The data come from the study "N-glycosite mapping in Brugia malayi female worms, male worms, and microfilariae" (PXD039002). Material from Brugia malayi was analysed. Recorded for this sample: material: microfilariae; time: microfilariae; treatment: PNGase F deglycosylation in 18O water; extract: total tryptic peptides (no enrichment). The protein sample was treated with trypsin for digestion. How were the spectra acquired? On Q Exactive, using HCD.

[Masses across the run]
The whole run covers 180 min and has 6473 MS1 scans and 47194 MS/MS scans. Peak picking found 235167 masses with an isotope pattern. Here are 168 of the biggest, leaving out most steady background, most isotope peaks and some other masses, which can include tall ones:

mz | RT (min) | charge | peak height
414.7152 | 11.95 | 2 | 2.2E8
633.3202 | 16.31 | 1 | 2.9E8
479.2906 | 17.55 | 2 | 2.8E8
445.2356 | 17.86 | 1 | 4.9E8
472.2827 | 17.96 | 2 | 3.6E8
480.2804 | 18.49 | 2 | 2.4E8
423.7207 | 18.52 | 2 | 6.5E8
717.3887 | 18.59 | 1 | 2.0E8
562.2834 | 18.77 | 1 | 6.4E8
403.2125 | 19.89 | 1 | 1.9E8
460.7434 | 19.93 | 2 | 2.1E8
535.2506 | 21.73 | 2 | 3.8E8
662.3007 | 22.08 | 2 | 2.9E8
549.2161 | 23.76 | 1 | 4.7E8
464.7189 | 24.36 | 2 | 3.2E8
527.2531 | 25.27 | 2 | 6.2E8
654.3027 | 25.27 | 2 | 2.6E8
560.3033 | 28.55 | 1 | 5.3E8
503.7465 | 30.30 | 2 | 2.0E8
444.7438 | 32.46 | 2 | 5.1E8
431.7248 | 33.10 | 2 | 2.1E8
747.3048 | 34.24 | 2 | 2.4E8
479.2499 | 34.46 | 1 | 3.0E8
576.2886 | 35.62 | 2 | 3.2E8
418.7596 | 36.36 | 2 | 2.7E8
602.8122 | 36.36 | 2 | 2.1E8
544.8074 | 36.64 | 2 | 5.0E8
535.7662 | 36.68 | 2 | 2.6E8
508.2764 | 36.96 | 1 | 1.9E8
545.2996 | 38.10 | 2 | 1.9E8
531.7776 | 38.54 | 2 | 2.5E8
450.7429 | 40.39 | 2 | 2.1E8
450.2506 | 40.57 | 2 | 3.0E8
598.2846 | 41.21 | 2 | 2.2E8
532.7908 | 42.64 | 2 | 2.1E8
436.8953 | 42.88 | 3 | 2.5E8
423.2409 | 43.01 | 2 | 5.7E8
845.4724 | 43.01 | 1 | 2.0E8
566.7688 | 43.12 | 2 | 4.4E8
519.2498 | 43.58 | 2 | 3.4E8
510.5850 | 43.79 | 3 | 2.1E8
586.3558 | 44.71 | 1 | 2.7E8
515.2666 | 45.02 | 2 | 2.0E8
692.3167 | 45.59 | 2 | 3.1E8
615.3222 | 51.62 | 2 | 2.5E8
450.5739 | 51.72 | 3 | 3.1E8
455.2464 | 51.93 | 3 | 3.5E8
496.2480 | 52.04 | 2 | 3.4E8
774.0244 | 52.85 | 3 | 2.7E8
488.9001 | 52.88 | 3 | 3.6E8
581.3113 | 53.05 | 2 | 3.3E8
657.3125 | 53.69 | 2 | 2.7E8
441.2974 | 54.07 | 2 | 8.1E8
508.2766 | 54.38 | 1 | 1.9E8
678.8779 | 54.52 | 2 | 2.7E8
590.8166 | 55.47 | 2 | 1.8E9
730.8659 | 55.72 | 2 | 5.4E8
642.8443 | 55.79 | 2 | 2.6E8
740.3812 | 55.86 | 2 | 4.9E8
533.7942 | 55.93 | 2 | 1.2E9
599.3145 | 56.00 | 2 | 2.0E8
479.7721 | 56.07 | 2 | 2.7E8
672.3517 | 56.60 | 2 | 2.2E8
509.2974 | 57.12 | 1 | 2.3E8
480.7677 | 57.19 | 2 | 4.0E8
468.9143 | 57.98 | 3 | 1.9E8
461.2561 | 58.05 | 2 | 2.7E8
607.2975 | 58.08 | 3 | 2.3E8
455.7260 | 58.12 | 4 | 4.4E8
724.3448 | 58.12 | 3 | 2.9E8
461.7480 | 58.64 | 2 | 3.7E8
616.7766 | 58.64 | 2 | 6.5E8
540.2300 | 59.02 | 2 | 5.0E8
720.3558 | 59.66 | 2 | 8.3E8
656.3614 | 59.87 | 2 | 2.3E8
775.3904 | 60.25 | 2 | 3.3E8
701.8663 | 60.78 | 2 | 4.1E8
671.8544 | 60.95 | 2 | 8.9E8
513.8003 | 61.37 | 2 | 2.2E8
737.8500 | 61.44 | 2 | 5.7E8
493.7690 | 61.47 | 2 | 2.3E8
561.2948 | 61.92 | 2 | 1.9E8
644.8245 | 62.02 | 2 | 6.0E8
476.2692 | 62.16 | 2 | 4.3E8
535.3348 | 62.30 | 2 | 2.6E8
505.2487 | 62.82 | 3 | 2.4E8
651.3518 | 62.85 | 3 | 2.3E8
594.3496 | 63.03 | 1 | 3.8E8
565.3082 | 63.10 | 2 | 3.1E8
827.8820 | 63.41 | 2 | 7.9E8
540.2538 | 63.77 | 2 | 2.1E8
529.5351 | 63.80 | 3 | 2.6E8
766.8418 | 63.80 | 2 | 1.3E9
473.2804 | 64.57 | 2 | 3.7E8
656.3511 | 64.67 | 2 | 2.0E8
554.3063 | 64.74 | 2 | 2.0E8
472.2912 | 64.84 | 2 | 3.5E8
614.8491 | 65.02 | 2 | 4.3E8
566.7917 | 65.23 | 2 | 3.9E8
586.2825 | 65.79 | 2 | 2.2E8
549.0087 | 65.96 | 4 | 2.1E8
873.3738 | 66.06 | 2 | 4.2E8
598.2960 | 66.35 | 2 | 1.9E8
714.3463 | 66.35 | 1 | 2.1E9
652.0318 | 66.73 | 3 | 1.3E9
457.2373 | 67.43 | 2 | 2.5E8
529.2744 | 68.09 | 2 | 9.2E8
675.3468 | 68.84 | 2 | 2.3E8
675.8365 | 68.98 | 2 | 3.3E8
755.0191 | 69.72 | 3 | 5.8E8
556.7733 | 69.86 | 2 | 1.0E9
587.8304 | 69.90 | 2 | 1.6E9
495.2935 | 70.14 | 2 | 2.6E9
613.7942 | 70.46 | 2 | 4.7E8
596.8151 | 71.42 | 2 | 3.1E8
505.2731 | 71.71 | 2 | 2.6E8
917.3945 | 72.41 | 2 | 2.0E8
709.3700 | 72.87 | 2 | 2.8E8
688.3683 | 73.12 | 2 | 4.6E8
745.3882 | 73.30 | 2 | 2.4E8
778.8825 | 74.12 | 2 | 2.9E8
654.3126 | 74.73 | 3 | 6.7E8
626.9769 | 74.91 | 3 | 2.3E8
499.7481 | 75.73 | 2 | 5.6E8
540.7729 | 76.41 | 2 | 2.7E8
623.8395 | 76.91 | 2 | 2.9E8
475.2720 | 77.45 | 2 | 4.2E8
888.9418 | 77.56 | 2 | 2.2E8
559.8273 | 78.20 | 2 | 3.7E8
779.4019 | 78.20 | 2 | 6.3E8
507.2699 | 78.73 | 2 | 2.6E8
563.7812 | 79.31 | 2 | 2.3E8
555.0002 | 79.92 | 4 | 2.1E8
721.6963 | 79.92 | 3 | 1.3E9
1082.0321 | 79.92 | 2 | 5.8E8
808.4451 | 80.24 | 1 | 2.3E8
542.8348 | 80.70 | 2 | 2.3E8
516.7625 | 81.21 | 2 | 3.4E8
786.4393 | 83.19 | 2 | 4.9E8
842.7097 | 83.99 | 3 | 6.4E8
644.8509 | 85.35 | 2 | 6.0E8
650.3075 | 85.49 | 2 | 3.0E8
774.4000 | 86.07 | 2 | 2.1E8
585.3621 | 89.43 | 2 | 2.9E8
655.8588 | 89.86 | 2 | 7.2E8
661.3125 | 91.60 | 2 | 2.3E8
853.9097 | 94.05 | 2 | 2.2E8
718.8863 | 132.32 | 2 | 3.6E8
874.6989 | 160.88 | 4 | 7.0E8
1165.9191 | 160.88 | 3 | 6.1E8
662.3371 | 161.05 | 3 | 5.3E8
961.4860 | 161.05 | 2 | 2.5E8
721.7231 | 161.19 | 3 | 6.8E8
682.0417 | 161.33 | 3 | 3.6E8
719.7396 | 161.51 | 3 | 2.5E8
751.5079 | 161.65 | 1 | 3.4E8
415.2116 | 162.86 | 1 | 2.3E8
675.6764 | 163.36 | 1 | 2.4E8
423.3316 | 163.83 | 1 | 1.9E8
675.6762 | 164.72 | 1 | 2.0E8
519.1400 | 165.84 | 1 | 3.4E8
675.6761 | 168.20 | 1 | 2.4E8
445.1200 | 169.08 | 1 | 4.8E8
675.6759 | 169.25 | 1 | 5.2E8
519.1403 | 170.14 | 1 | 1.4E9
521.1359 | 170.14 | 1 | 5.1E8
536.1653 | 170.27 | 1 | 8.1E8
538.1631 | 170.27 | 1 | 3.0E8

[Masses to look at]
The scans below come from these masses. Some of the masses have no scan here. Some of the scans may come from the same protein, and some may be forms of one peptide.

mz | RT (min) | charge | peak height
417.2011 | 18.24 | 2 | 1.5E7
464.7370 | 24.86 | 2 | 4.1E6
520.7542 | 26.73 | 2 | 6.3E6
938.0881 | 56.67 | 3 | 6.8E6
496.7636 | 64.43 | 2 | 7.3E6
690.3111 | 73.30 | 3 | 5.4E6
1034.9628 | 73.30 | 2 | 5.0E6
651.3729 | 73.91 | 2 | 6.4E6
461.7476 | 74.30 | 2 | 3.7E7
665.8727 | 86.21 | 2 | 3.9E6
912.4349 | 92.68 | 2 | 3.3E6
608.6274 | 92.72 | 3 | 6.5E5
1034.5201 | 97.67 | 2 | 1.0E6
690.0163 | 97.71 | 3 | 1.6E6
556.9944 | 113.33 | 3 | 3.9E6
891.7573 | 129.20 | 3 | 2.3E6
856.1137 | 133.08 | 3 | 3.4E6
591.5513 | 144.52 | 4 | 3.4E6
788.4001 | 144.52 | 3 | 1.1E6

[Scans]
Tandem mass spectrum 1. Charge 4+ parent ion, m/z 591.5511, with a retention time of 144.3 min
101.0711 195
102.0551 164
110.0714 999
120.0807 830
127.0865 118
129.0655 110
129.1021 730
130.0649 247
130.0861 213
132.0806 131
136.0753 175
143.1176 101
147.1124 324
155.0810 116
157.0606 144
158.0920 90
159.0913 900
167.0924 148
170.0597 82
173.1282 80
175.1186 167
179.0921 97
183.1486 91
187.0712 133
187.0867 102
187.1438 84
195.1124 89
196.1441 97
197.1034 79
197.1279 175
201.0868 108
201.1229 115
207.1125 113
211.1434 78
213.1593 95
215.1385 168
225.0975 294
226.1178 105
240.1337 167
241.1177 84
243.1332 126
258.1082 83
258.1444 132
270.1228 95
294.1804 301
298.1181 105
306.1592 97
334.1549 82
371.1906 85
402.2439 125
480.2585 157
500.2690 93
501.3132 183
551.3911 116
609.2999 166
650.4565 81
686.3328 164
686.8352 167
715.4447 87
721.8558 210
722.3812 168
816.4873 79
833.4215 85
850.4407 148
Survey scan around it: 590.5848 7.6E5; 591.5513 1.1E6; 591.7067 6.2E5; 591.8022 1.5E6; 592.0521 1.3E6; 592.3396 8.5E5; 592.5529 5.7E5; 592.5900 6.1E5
Hits:
1. KEEIWLSHSFNAAQIEWFK - 99%
Source protein: Aconitate hydratase, mitochondrial (bma-aco-2.5, A0A0J9Y9D6)
Interpreted peaks: 110.0714 -> immonium H, 159.0913 -> immonium W, 120.0807 -> immonium F, 129.1021 -> y1-H2O, 147.1124 -> y1, 294.1804 -> y2, 225.0975 -> SH internal, 130.0861 -> y1-NH3, 721.8558 -> b12^2, 101.0711 -> immonium Q, 722.3812 -> y5, 215.1385 -> EI-CO internal, 686.8352 -> b11^2+i, 240.1337 -> b2-H2O, 609.2999 -> y4, 102.0551 -> immonium E, 686.3328 -> b11^2, 480.2585 -> y3, 850.4407 -> y6, 258.1444 -> b2, 243.1332 -> EI internal, 201.1229 -> LS internal, 306.1592 -> WF-CO internal, 500.2690 -> b4, 833.4215 -> y6-NH3, 371.1906 -> QIE internal, 241.1177 -> b2-NH3, 334.1549 -> WF internal, 173.1282 -> LS-CO internal, 197.1034 -> SH-CO internal

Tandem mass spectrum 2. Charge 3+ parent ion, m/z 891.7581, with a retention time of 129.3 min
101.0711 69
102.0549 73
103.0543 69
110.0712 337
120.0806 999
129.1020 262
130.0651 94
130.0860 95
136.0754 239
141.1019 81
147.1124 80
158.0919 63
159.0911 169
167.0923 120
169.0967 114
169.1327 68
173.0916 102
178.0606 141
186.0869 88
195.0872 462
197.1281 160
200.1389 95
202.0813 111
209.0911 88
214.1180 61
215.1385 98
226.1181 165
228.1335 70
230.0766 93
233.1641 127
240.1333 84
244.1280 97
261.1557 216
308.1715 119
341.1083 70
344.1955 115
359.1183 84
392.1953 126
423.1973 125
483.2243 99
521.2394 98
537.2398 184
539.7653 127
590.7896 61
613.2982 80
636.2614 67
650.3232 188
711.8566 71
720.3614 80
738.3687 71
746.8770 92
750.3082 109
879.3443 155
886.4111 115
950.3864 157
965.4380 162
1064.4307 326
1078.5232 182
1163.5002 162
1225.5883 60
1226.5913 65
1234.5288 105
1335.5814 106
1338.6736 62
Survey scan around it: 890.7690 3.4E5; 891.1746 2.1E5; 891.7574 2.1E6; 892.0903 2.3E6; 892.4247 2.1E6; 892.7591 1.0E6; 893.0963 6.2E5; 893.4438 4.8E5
Hits:
1. GHLDNISNNLFLTAVNAENDEMNK - 99%
Source protein: Aconitate hydratase, mitochondrial (bma-aco-2.5, A0A0J9Y9D6)
Interpreted peaks: 120.0806 -> immonium F, 195.0872 -> b2, 110.0712 -> immonium H, 1064.4307 -> y9, 129.1020 -> y1-H2O, 261.1557 -> y2, 650.3232 -> b6, 537.2398 -> b5, 1078.5232 -> b10, 1163.5002 -> y10, 965.4380 -> b9, 197.1281 -> LT-H2O internal, 950.3864 -> y8, 879.3443 -> y7, 539.7653 -> b10^2, 392.1953 -> y3, 423.1973 -> b4, 167.0923 -> a2, 308.1715 -> b3, 202.0813 -> SN internal, 750.3082 -> y6, 1335.5814 -> y12, 1234.5288 -> y11, 173.0916 -> TA internal, 483.2243 -> b9^2, 215.1385 -> LT internal, 521.2394 -> y4, 244.1280 -> y2-NH3, 200.1389 -> NI-CO internal, 130.0860 -> y1-NH3, 230.0766 -> DN internal, 746.8770 -> b14-H2O^2, 186.0869 -> NA internal, 359.1183 -> END internal, 147.1124 -> y1, 613.2982 -> b11^2, 720.3614 -> b13^2, 102.0549 -> immonium E, 711.8566 -> b13-NH3^2, 341.1083 -> END-H2O internal, 228.1335 -> NI internal, 636.2614 -> y5, 1226.5913 -> b11+i, 158.0919 -> NA-CO internal, 1338.6736 -> b12, 214.1180 -> VN internal, 1225.5883 -> b11

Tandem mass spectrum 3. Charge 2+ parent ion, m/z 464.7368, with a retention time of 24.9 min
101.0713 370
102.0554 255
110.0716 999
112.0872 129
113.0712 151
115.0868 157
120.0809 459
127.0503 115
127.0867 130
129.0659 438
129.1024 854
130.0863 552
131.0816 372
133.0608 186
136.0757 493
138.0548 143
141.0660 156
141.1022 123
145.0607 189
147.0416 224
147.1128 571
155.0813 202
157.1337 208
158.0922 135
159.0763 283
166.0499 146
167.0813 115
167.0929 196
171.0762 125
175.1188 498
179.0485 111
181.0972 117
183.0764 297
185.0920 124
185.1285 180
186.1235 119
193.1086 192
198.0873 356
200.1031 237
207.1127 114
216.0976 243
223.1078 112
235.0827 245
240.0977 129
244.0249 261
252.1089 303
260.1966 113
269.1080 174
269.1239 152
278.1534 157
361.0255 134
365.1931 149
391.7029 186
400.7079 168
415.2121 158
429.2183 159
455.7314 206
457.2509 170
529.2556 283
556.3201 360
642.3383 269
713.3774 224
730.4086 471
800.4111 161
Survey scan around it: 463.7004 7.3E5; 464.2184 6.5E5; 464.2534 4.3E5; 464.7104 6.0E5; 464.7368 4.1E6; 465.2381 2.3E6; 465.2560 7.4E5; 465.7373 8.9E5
Hits:
1. AGSALNHMK - 99%
Source protein: Aconitate hydratase, mitochondrial (bma-aco-2.5, A0A0J9Y9D6)
Interpreted peaks: 110.0716 -> immonium H, 129.1024 -> y1-H2O, 147.1128 -> y1, 130.0863 -> y1-NH3, 129.0659 -> b2, 101.0713 -> a2, 198.0873 -> b3-H2O, 529.2556 -> y4, 642.3383 -> y5, 216.0976 -> b3, 713.3774 -> y6, 455.7314 -> parent-H2O^2, 391.7029 -> y7-H2O^2, 400.7079 -> y7^2, 800.4111 -> y7, 429.2183 -> y8^2, 415.2121 -> y3, 278.1534 -> y2, 269.1239 -> b4-H2O, 365.1931 -> LNH internal

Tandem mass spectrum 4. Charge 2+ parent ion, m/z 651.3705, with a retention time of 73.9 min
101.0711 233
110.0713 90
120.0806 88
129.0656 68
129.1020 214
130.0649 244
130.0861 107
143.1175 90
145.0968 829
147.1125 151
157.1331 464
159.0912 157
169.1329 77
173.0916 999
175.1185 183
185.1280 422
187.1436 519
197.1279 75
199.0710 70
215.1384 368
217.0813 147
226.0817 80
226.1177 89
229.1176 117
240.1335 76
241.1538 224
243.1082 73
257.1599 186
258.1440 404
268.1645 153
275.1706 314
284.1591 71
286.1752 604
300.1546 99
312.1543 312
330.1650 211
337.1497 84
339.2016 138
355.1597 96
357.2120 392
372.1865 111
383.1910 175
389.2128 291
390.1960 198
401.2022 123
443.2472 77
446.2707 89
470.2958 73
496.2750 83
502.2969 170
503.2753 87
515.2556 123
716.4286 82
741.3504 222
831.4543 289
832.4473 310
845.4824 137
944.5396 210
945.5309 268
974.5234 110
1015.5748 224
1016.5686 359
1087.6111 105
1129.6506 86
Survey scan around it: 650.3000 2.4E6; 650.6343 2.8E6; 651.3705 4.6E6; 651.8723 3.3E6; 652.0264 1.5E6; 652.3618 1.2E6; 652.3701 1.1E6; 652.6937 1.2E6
Hits:
1. TLLENTAITLGR - 40%
2. TLLENTAITIGR - 40%
Source protein: Transportin-1 (bma-imb-2, A0A0I9R303), if the peptide is right
Interpreted peaks, assuming the first: 187.1436 -> a2, 215.1384 -> b2, 175.1185 -> y1, 845.4824 -> y8, 974.5234 -> y9, 1087.6111 -> y10, 446.2707 -> y4, 197.1279 -> b2-H2O
Another precursor seems to contribute: TAIAIDTIINQK (2+, m/z 650.88): 147.1125 -> y1, 173.0916 -> b2, 275.1706 -> y2, 286.1752 -> b3, 357.2120 -> b4, 389.2128 -> y3, 470.2958 -> b5, 502.2969 -> y4, 716.4286 -> y6, 831.4543 -> y7, 944.5396 -> y8, 1015.5748 -> y9

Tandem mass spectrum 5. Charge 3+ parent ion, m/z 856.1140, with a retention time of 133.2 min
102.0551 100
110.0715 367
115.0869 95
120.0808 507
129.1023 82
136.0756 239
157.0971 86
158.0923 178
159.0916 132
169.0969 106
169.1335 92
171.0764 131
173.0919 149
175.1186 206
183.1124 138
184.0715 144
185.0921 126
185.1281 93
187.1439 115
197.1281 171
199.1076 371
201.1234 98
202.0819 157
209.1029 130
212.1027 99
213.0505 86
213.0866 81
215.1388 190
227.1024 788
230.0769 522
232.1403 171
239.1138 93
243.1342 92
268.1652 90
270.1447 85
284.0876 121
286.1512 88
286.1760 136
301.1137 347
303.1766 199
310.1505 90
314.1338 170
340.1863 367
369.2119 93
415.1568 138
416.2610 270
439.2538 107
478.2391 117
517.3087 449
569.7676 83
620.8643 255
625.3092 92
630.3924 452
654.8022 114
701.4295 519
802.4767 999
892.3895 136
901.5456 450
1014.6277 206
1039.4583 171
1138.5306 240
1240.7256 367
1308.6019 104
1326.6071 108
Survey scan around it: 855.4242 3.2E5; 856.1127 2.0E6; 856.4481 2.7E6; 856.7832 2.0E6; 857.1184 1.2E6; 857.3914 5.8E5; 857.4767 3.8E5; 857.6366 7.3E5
Hits:
1. NDANPATHAFVTSPELVTALTLAGR - 99%
Source protein: Aconitate hydratase, mitochondrial (bma-aco-2.5, A0A0J9Y9D6)
Interpreted peaks: 802.4767 -> y8, 227.1024 -> PE internal, 230.0769 -> b2, 701.4295 -> y7, 120.0808 -> immonium F, 630.3924 -> y6, 901.5456 -> y9, 517.3087 -> y5, 199.1076 -> PE-CO internal, 110.0715 -> immonium H, 340.1863 -> PEL internal, 1240.7256 -> y12, 301.1137 -> b3, 416.2610 -> y4, 620.8643 -> y12^2, 1138.5306 -> b11, 1014.6277 -> y10, 175.1186 -> y1, 303.1766 -> y3, 215.1388 -> LT internal, 158.0923 -> y1-NH3, 197.1281 -> LT-H2O internal, 232.1403 -> y2, 1039.4583 -> b10, 314.1338 -> SPE internal, 202.0819 -> a2, 173.0919 -> AT internal, 415.1568 -> b4, 183.1124 -> VT-H2O internal, 286.1760 -> TAL internal, 892.3895 -> b9, 209.1029 -> HA internal, 185.0921 -> SP internal, 284.0876 -> b3-NH3, 478.2391 -> PATHA internal, 187.1439 -> LT-CO internal, 654.8022 -> b13-H2O^2, 1326.6071 -> b13, 439.2538 -> PELV internal, 169.0969 -> PA internal, 1308.6019 -> b13-H2O, 102.0551 -> immonium E, 212.1027 -> NP internal, 201.1234 -> VT internal, 239.1138 -> TH internal, 185.1281 -> AL internal, 243.1342 -> EL internal, 625.3092 -> PATHAF internal, 268.1652 -> TAL-H2O internal, 310.1505 -> ATH internal, 286.1512 -> y3-NH3, 157.0971 -> SP-CO internal, 213.0505 -> b2-NH3, 270.1447 -> PAT internal, 569.7676 -> b11^2

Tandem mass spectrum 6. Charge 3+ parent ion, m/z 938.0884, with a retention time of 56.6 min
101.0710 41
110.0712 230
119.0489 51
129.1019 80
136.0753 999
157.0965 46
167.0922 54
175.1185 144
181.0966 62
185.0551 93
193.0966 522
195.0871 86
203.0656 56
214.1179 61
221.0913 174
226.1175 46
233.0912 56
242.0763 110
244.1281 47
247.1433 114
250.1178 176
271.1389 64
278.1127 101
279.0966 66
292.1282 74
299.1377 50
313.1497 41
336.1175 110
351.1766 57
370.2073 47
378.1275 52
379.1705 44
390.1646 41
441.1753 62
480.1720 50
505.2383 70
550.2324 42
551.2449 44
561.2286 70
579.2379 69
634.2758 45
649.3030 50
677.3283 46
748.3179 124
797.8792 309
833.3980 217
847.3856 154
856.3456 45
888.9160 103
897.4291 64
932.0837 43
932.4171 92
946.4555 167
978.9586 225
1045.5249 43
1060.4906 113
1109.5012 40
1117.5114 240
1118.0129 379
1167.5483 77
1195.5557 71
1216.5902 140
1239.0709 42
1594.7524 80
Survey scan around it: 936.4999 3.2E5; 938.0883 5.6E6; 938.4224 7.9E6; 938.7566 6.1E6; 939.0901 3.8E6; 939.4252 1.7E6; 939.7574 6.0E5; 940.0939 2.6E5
Hits:
1. GYDSGVNYYQAPSGHGNVVVNENSER - 99%
Source protein: Aconitate hydratase, mitochondrial (bma-aco-2.5, A0A0J9Y9D6)
Interpreted peaks: 136.0753 -> immonium Y, 193.0966 -> a2, 1118.0129 -> y20^2+i, 797.8792 -> y15^2, 1117.5114 -> y20^2, 110.0712 -> immonium H, 978.9586 -> y18^2, 833.3980 -> y16^2, 250.1178 -> NY-CO internal, 221.0913 -> b2, 946.4555 -> y8, 847.3856 -> y7, 175.1185 -> y1, 1216.5902 -> y11, 748.3179 -> y6, 1060.4906 -> y19^2, 336.1175 -> b3, 888.9160 -> y17-NH3^2, 278.1127 -> NY internal, 185.0551 -> DS-H2O internal, 932.4171 -> parent-NH3^3, 195.0871 -> GH internal, 129.1019 -> GV-CO internal, 1594.7524 -> y15, 292.1282 -> YQ internal, 1195.5557 -> y22^2, 561.2286 -> b6-H2O, 505.2383 -> y4, 579.2379 -> b6, 279.0966 -> YD internal, 271.1389 -> GVN internal, 897.4291 -> y17^2, 441.1753 -> NYY internal, 214.1179 -> VN internal, 203.0656 -> DS internal, 167.0922 -> GH-CO internal, 480.1720 -> b5, 244.1281 -> SGV internal, 370.2073 -> GNVV internal, 677.3283 -> y12^2, 157.0965 -> GV internal, 226.1175 -> SGV-H2O internal, 856.3456 -> b8, 634.2758 -> y5, 551.2449 -> a6, 379.1705 -> PSGH internal, 1045.5249 -> y9, 932.0837 -> parent-H2O^3, 1239.0709 -> y23^2, 550.2324 -> PSGHGN internal, 313.1497 -> APSG internal, 101.0710 -> immonium Q

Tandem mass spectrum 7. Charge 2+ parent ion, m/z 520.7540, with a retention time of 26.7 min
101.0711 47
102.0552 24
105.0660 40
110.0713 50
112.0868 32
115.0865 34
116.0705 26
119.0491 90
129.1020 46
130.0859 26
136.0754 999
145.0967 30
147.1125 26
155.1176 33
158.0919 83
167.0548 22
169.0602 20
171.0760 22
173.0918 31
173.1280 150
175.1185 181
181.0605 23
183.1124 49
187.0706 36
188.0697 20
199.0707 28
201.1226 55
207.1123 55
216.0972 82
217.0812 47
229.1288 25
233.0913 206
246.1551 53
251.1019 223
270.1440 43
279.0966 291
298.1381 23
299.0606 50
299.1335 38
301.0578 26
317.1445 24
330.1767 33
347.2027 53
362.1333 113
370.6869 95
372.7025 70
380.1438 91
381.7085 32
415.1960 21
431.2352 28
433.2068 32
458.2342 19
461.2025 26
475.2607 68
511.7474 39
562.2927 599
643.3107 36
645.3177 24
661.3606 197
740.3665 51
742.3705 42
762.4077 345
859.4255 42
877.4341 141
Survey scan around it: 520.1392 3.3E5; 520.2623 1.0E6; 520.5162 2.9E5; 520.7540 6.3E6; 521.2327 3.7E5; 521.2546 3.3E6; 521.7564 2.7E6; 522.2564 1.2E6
Hits:
1. YDTVSQTAR - 99%
Source protein: Aconitate hydratase, mitochondrial (bma-aco-2.5, A0A0J9Y9D6)
Interpreted peaks: 136.0754 -> immonium Y, 562.2927 -> y5, 762.4077 -> y7, 279.0966 -> b2, 251.1019 -> a2, 661.3606 -> y6, 175.1185 -> y1, 173.1280 -> TV-CO internal, 877.4341 -> y8, 362.1333 -> b3-H2O, 380.1438 -> b3, 158.0919 -> y1-NH3, 216.0972 -> SQ internal, 372.7025 -> y7-H2O^2, 475.2607 -> y4, 201.1226 -> TV internal, 246.1551 -> y2, 347.2027 -> y3, 183.1124 -> TV-H2O internal, 217.0812 -> DT internal, 101.0711 -> immonium Q, 859.4255 -> y8-H2O, 511.7474 -> parent-H2O^2, 299.1335 -> SQT-H2O internal, 330.1767 -> y3-NH3, 112.0868 -> immonium R-NH3, 381.7085 -> y7^2, 173.0918 -> TA internal, 145.0967 -> TA-CO internal, 199.0707 -> DT-H2O internal, 461.2025 -> b4-H2O, 229.1288 -> y2-NH3, 317.1445 -> SQT internal, 458.2342 -> y4-NH3

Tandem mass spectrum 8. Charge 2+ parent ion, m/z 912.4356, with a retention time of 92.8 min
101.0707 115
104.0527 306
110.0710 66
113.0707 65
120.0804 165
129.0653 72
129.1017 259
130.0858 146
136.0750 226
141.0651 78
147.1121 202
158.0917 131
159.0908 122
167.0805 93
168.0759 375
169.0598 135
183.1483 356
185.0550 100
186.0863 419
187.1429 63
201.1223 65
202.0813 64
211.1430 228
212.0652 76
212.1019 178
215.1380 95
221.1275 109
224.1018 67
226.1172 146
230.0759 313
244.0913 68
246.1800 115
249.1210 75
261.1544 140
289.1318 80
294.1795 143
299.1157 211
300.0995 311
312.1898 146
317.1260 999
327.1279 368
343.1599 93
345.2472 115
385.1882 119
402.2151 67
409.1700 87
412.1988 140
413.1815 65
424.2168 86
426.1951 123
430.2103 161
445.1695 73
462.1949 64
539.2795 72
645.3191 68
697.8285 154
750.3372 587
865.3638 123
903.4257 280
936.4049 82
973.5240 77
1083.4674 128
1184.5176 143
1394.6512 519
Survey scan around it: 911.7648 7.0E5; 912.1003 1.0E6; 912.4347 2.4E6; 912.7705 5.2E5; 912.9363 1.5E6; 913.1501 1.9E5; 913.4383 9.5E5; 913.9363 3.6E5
Hits:
1. QGMLPLTFADPNDYNK - 99%
Source protein: Aconitate hydratase, mitochondrial (bma-aco-2.5, A0A0J9Y9D6)
Interpreted peaks: 317.1260 -> b3, 750.3372 -> y6, 1394.6512 -> y12, 186.0863 -> b2, 168.0759 -> b2-H2O, 327.1279 -> DPN internal, 183.1483 -> LP-CO internal, 230.0759 -> ND internal, 300.0995 -> b3-NH3, 104.0527 -> immonium M, 903.4257 -> parent-H2O^2, 129.1017 -> y1-H2O, 211.1430 -> LP internal, 136.0750 -> immonium Y, 299.1157 -> b3-H2O, 147.1121 -> y1, 212.1019 -> PN internal, 120.0804 -> immonium F, 430.2103 -> b4, 697.8285 -> y12^2, 312.1898 -> PLT internal, 130.0858 -> y1-NH3, 1184.5176 -> y10, 294.1795 -> PLT-H2O internal, 261.1544 -> y2, 412.1988 -> b4-H2O, 169.0598 -> b2-NH3, 158.0917 -> a2, 1083.4674 -> y9, 865.3638 -> y7, 101.0707 -> a1, 221.1275 -> TF-CO internal, 215.1380 -> LT internal, 424.2168 -> y3, 936.4049 -> y8, 289.1318 -> a3, 249.1210 -> TF internal, 645.3191 -> PLTFAD internal, 402.2151 -> a4, 413.1815 -> b4-NH3, 202.0813 -> ND-CO internal, 187.1429 -> LT-CO internal

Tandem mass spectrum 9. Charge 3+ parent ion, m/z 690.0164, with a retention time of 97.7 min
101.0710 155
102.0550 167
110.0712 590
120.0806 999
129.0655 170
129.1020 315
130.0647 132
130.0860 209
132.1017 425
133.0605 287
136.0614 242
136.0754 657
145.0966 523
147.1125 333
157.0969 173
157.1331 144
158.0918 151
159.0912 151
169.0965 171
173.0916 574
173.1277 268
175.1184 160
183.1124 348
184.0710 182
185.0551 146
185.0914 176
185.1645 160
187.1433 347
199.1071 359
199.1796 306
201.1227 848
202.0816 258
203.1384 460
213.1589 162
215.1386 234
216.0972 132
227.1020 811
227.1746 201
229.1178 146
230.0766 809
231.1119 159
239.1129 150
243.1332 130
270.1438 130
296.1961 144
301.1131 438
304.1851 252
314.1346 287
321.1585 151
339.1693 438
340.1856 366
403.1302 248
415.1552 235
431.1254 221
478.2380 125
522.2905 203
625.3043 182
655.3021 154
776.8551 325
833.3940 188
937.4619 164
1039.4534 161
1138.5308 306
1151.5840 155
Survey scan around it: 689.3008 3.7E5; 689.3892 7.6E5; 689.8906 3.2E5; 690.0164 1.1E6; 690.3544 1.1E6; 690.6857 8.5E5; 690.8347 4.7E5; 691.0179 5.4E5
Against scan 5, the neutral mass is about 498.29 Da lighter. The peaks in common include scan 5's b2, b3, b4, b10 and b11. Moved by the same mass: that scan's y6 to 132.1017 (y1 here), y7 to 203.1384 (y2 here), y8 to 304.1851 (y3 here).
Hits:
1. NDANPATHAFVTSPELVTAL - 99%
Source protein: Aconitate hydratase, mitochondrial (bma-aco-2.5, A0A0J9Y9D6)
Interpreted peaks: 120.0806 -> immonium F, 230.0766 -> b2, 110.0712 -> immonium H, 203.1384 -> y2, 301.1131 -> b3, 132.1017 -> y1, 340.1856 -> PEL internal, 776.8551 -> b15^2, 1138.5308 -> b11, 314.1346 -> SPE internal, 202.0816 -> a2, 304.1851 -> y3, 415.1552 -> b4, 833.3940 -> b16^2, 625.3043 -> PATHAF internal, 102.0550 -> immonium E, 1039.4534 -> b10, 270.1438 -> PAT internal, 478.2380 -> PATHA internal

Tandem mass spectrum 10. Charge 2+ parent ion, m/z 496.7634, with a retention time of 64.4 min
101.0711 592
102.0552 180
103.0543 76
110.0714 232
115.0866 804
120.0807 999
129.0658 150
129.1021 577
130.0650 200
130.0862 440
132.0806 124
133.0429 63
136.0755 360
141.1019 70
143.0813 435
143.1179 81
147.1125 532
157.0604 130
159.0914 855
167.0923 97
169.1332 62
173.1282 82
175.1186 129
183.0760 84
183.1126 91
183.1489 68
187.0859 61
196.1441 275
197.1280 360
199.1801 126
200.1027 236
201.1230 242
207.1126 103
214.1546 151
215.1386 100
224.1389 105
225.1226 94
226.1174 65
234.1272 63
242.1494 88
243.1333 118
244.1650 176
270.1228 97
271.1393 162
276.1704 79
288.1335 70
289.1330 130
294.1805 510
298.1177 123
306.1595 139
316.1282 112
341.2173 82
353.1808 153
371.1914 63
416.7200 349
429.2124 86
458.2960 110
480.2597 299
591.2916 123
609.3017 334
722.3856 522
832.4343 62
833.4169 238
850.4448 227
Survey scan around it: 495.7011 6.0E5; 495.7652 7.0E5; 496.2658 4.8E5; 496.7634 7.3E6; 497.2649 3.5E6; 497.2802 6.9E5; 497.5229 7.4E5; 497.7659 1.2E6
Against scan 1, this peptide measures about 1370.66 Da lighter. Recurring here: that scan's y1, y2, y3, y4, y5 and y6.
Hits:
1. AAQIEWFK - 99%
Source protein: Aconitate hydratase, mitochondrial (bma-aco-2.5, A0A0J9Y9D6)
Interpreted peaks: 120.0807 -> immonium F, 159.0914 -> immonium W, 115.0866 -> a2, 101.0711 -> immonium Q, 129.1021 -> y1-H2O, 147.1125 -> y1, 722.3856 -> y5, 294.1805 -> y2, 130.0862 -> y1-NH3, 143.0813 -> b2, 416.7200 -> y6-H2O^2, 609.3017 -> y4, 480.2597 -> y3, 833.4169 -> y6-NH3, 200.1027 -> AQ internal, 850.4448 -> y6, 102.0552 -> immonium E, 271.1393 -> b3, 353.1808 -> y5-NH3^2, 214.1546 -> QI-CO internal, 298.1177 -> EW-H2O internal, 591.2916 -> y4-H2O, 243.1333 -> IE internal, 316.1282 -> EW internal, 215.1386 -> IE-CO internal, 225.1226 -> IE-H2O internal, 242.1494 -> QI internal, 429.2124 -> IEW internal, 276.1704 -> y2-H2O, 288.1335 -> EW-CO internal, 371.1914 -> QIE internal, 832.4343 -> y6-H2O

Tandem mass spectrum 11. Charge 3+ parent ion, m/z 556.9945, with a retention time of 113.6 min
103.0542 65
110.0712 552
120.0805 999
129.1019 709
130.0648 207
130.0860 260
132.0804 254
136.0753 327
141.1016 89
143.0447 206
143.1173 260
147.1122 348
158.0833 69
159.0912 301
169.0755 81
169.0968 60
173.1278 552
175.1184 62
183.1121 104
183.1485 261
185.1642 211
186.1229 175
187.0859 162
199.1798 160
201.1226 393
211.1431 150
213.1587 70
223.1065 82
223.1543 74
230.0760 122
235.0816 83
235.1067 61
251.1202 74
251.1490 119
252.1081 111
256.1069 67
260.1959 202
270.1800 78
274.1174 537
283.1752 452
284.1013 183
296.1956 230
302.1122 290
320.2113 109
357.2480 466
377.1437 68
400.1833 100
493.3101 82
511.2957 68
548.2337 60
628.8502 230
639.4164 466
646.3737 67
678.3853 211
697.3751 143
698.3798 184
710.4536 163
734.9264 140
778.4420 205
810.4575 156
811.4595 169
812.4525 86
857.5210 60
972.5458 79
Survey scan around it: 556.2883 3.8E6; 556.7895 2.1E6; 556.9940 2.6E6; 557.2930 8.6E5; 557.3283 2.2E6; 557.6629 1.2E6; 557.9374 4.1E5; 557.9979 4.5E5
Hits:
1. ISIVGLNDFAPGKPLK - 99%
Source protein: Aconitate hydratase, mitochondrial (bma-aco-2.5, A0A0J9Y9D6)
Interpreted peaks: 120.0805 -> immonium F, 129.1019 -> y1-H2O, 173.1278 -> a2, 357.2480 -> y3, 639.4164 -> y6, 283.1752 -> PGK internal, 201.1226 -> b2, 147.1122 -> y1, 183.1485 -> PL-CO internal, 130.0860 -> y1-NH3, 296.1956 -> b3-H2O, 628.8502 -> y12^2, 185.1642 -> IV-CO internal, 678.3853 -> y13^2, 778.4420 -> y15^2, 260.1959 -> y2, 186.1229 -> GK internal, 710.4536 -> y7, 211.1431 -> PL internal, 734.9264 -> y14^2, 230.0760 -> ND internal, 320.2113 -> y6^2, 183.1121 -> b2-H2O, 400.1833 -> GLND internal, 141.1016 -> AP-CO internal, 812.4525 -> b8, 493.3101 -> PGKPL internal, 972.5458 -> y9, 270.1800 -> IVG internal, 213.1587 -> IV internal, 377.1437 -> NDF internal, 169.0968 -> AP internal, 857.5210 -> y8

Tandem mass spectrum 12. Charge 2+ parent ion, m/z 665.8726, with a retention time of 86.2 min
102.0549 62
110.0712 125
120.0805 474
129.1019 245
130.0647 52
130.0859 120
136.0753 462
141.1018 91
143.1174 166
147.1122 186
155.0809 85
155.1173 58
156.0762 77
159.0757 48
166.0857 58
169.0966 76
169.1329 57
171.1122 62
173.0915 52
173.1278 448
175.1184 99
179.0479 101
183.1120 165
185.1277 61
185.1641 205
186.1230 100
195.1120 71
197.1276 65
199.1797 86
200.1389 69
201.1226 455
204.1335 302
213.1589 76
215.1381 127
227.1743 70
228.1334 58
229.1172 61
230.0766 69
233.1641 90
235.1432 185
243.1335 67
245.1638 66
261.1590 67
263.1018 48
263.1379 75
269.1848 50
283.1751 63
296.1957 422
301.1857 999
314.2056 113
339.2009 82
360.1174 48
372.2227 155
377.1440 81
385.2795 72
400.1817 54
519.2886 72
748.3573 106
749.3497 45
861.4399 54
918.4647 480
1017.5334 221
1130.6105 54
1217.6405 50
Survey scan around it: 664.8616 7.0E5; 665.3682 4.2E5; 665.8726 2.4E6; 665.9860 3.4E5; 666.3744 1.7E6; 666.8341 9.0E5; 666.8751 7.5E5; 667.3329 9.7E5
Compared with scan 11, this peptide measures about 338.23 Da lighter. Recurring here: that scan's b2 and y1. Moved by the same mass: that scan's y6 to 301.1857 (y3 here), y7 to 372.2227 (y4 here), y8 to 519.2886 (y5 here).
Hits:
1. ISIVGLNDFAPGK - 99%
Source protein: Aconitate hydratase, mitochondrial (bma-aco-2.5, A0A0J9Y9D6)
Interpreted peaks: 301.1857 -> y3, 918.4647 -> y9, 120.0805 -> immonium F, 201.1226 -> b2, 173.1278 -> a2, 296.1957 -> b3-H2O, 204.1335 -> y2, 129.1019 -> y1-H2O, 1017.5334 -> y10, 185.1641 -> IV-CO internal, 147.1122 -> y1, 143.1174 -> GL-CO internal, 183.1120 -> b2-H2O, 372.2227 -> y4, 130.0859 -> y1-NH3, 314.2056 -> b3, 748.3573 -> y7, 186.1230 -> y2-H2O, 141.1018 -> AP-CO internal, 155.0809 -> PG internal, 377.1440 -> NDF internal, 169.0966 -> AP internal, 213.1589 -> IV internal, 519.2886 -> y5, 200.1389 -> LN-CO internal, 230.0766 -> ND internal, 283.1751 -> y3-H2O, 171.1122 -> GL internal, 228.1334 -> LN internal, 400.1817 -> GLND internal, 861.4399 -> y8, 1130.6105 -> y11, 1217.6405 -> y12, 263.1018 -> DF internal

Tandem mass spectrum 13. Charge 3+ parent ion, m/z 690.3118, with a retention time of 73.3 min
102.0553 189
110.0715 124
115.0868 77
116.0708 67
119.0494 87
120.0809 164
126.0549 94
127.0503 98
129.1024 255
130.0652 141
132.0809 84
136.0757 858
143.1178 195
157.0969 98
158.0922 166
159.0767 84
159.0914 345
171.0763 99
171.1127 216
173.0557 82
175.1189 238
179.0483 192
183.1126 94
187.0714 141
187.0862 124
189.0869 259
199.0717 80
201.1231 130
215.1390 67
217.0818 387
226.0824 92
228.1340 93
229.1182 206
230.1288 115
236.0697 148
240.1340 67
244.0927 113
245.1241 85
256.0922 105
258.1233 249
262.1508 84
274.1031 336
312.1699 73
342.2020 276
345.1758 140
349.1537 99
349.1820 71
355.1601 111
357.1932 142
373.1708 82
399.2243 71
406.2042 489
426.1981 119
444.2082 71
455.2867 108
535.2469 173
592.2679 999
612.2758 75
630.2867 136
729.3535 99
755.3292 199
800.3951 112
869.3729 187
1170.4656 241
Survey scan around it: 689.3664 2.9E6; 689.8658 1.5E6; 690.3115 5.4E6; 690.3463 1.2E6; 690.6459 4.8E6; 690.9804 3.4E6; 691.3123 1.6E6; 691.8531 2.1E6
Hits:
1. SEGVAWVAVGDENYGEGSSR - 99%
Source protein: Aconitate hydratase, mitochondrial (bma-aco-2.5, A0A0J9Y9D6)
Interpreted peaks: 592.2679 -> y6, 136.0757 -> immonium Y, 406.2042 -> y4, 217.0818 -> b2, 159.0914 -> immonium W, 274.1031 -> b3, 189.0869 -> a2, 129.1024 -> GV-CO internal, 258.1233 -> AW internal, 1170.4656 -> y11, 175.1189 -> y1, 171.1127 -> VA internal, 755.3292 -> y7, 143.1178 -> VA-CO internal, 102.0553 -> immonium E, 869.3729 -> y8, 535.2469 -> y5, 158.0922 -> y1-NH3, 357.1932 -> VAW internal, 187.0714 -> EG internal, 345.1758 -> a4, 630.2867 -> b6, 426.1981 -> b5-H2O, 230.1288 -> AW-CO internal, 244.0927 -> EN internal, 800.3951 -> b8, 355.1601 -> b4-H2O, 256.0922 -> b3-H2O, 729.3535 -> b7, 157.0969 -> GV internal, 228.1340 -> GVA internal, 226.0824 -> EN-H2O internal, 245.1241 -> y2-NH3, 262.1508 -> y2, 159.0767 -> EG-CO internal, 173.0557 -> GD internal, 373.1708 -> b4, 199.0717 -> b2-H2O, 612.2758 -> b6-H2O, 444.2082 -> b5, 349.1820 -> y3

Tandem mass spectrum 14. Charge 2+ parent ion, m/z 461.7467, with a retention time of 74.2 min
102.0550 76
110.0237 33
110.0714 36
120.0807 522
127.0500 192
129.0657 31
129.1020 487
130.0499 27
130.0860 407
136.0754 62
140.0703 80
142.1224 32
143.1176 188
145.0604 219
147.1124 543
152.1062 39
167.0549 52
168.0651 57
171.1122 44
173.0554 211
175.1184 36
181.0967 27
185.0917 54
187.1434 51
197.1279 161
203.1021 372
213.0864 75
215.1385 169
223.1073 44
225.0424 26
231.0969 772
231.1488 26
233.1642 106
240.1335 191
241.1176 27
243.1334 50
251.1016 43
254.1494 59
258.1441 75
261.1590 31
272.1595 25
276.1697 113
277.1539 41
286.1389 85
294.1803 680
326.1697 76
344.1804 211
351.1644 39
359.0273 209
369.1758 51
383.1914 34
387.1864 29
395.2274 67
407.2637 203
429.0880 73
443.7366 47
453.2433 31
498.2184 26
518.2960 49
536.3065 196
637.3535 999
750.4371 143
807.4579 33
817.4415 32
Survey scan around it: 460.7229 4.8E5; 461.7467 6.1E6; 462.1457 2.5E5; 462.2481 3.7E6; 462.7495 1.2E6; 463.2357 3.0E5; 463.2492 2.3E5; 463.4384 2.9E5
Hits:
1. DGLTEIFK - 99%
Source protein: Aconitate hydratase, mitochondrial (bma-aco-2.5, A0A0J9Y9D6)
Interpreted peaks: 637.3535 -> y5, 231.0969 -> TE internal, 294.1803 -> y2, 147.1124 -> y1, 120.0807 -> immonium F, 129.1020 -> y1-H2O, 130.0860 -> y1-NH3, 203.1021 -> TE-CO internal, 145.0604 -> a2, 173.0554 -> b2, 344.1804 -> LTE internal, 407.2637 -> y3, 536.3065 -> y4, 143.1176 -> GL-CO internal, 215.1385 -> LT internal, 197.1279 -> LT-H2O internal, 750.4371 -> y6, 276.1697 -> y2-H2O, 233.1642 -> IF-CO internal, 286.1389 -> b3, 326.1697 -> LTE-H2O internal, 102.0550 -> immonium E, 213.0864 -> TE-H2O internal, 258.1441 -> a3, 395.2274 -> y7-H2O^2, 254.1494 -> GLT-H2O internal, 187.1434 -> LT-CO internal, 369.1758 -> b4-H2O, 243.1334 -> EI internal, 518.2960 -> y4-H2O, 171.1122 -> GL internal, 277.1539 -> y2-NH3, 807.4579 -> y7, 261.1590 -> IF internal, 387.1864 -> b4, 498.2184 -> b5-H2O, 272.1595 -> GLT internal

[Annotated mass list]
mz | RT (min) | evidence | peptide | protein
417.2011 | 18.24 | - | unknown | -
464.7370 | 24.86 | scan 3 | AGSALNHMK | bma-aco-2.5
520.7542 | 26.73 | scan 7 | YDTVSQTAR | bma-aco-2.5
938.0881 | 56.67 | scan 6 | GYDSGVNYYQAPSGHGNVVVNENSER | bma-aco-2.5
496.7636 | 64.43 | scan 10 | AAQIEWFK | bma-aco-2.5
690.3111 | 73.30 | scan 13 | SEGVAWVAVGDENYGEGSSR | bma-aco-2.5
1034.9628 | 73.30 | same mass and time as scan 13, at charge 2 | SEGVAWVAVGDENYGEGSSR | bma-aco-2.5
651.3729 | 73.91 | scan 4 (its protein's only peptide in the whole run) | TLLENTAITLGR (only a guess) | bma-imb-2, if the peptide is right (rests on one peptide)
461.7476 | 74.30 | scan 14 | DGLTEIFK | bma-aco-2.5
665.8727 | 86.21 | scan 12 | ISIVGLNDFAPGK | bma-aco-2.5
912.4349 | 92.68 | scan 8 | QGMLPLTFADPNDYNK | bma-aco-2.5
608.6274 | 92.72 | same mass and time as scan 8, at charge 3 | QGMLPLTFADPNDYNK | bma-aco-2.5
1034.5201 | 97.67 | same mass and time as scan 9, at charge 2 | NDANPATHAFVTSPELVTAL | bma-aco-2.5
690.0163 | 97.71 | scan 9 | NDANPATHAFVTSPELVTAL | bma-aco-2.5
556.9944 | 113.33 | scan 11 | ISIVGLNDFAPGKPLK | bma-aco-2.5
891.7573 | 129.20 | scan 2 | GHLDNISNNLFLTAVNAENDEMNK | bma-aco-2.5
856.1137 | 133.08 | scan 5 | NDANPATHAFVTSPELVTALTLAGR | bma-aco-2.5
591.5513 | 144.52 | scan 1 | KEEIWLSHSFNAAQIEWFK | bma-aco-2.5
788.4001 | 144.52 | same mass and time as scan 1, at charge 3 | KEEIWLSHSFNAAQIEWFK | bma-aco-2.5

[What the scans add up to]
- Scans 1, 2, 3, 5, 6, 7, 8, 9, 10, 11, 12, 13 and 14: 13 peptides of Aconitate hydratase, mitochondrial (bma-aco-2.5, A0A0J9Y9D6). These scans cover residues 429-436, 476-500, 532-557, 601-624, 633-641, 645-664, 695-710, 717-732 and 742-769 of its 774 residues.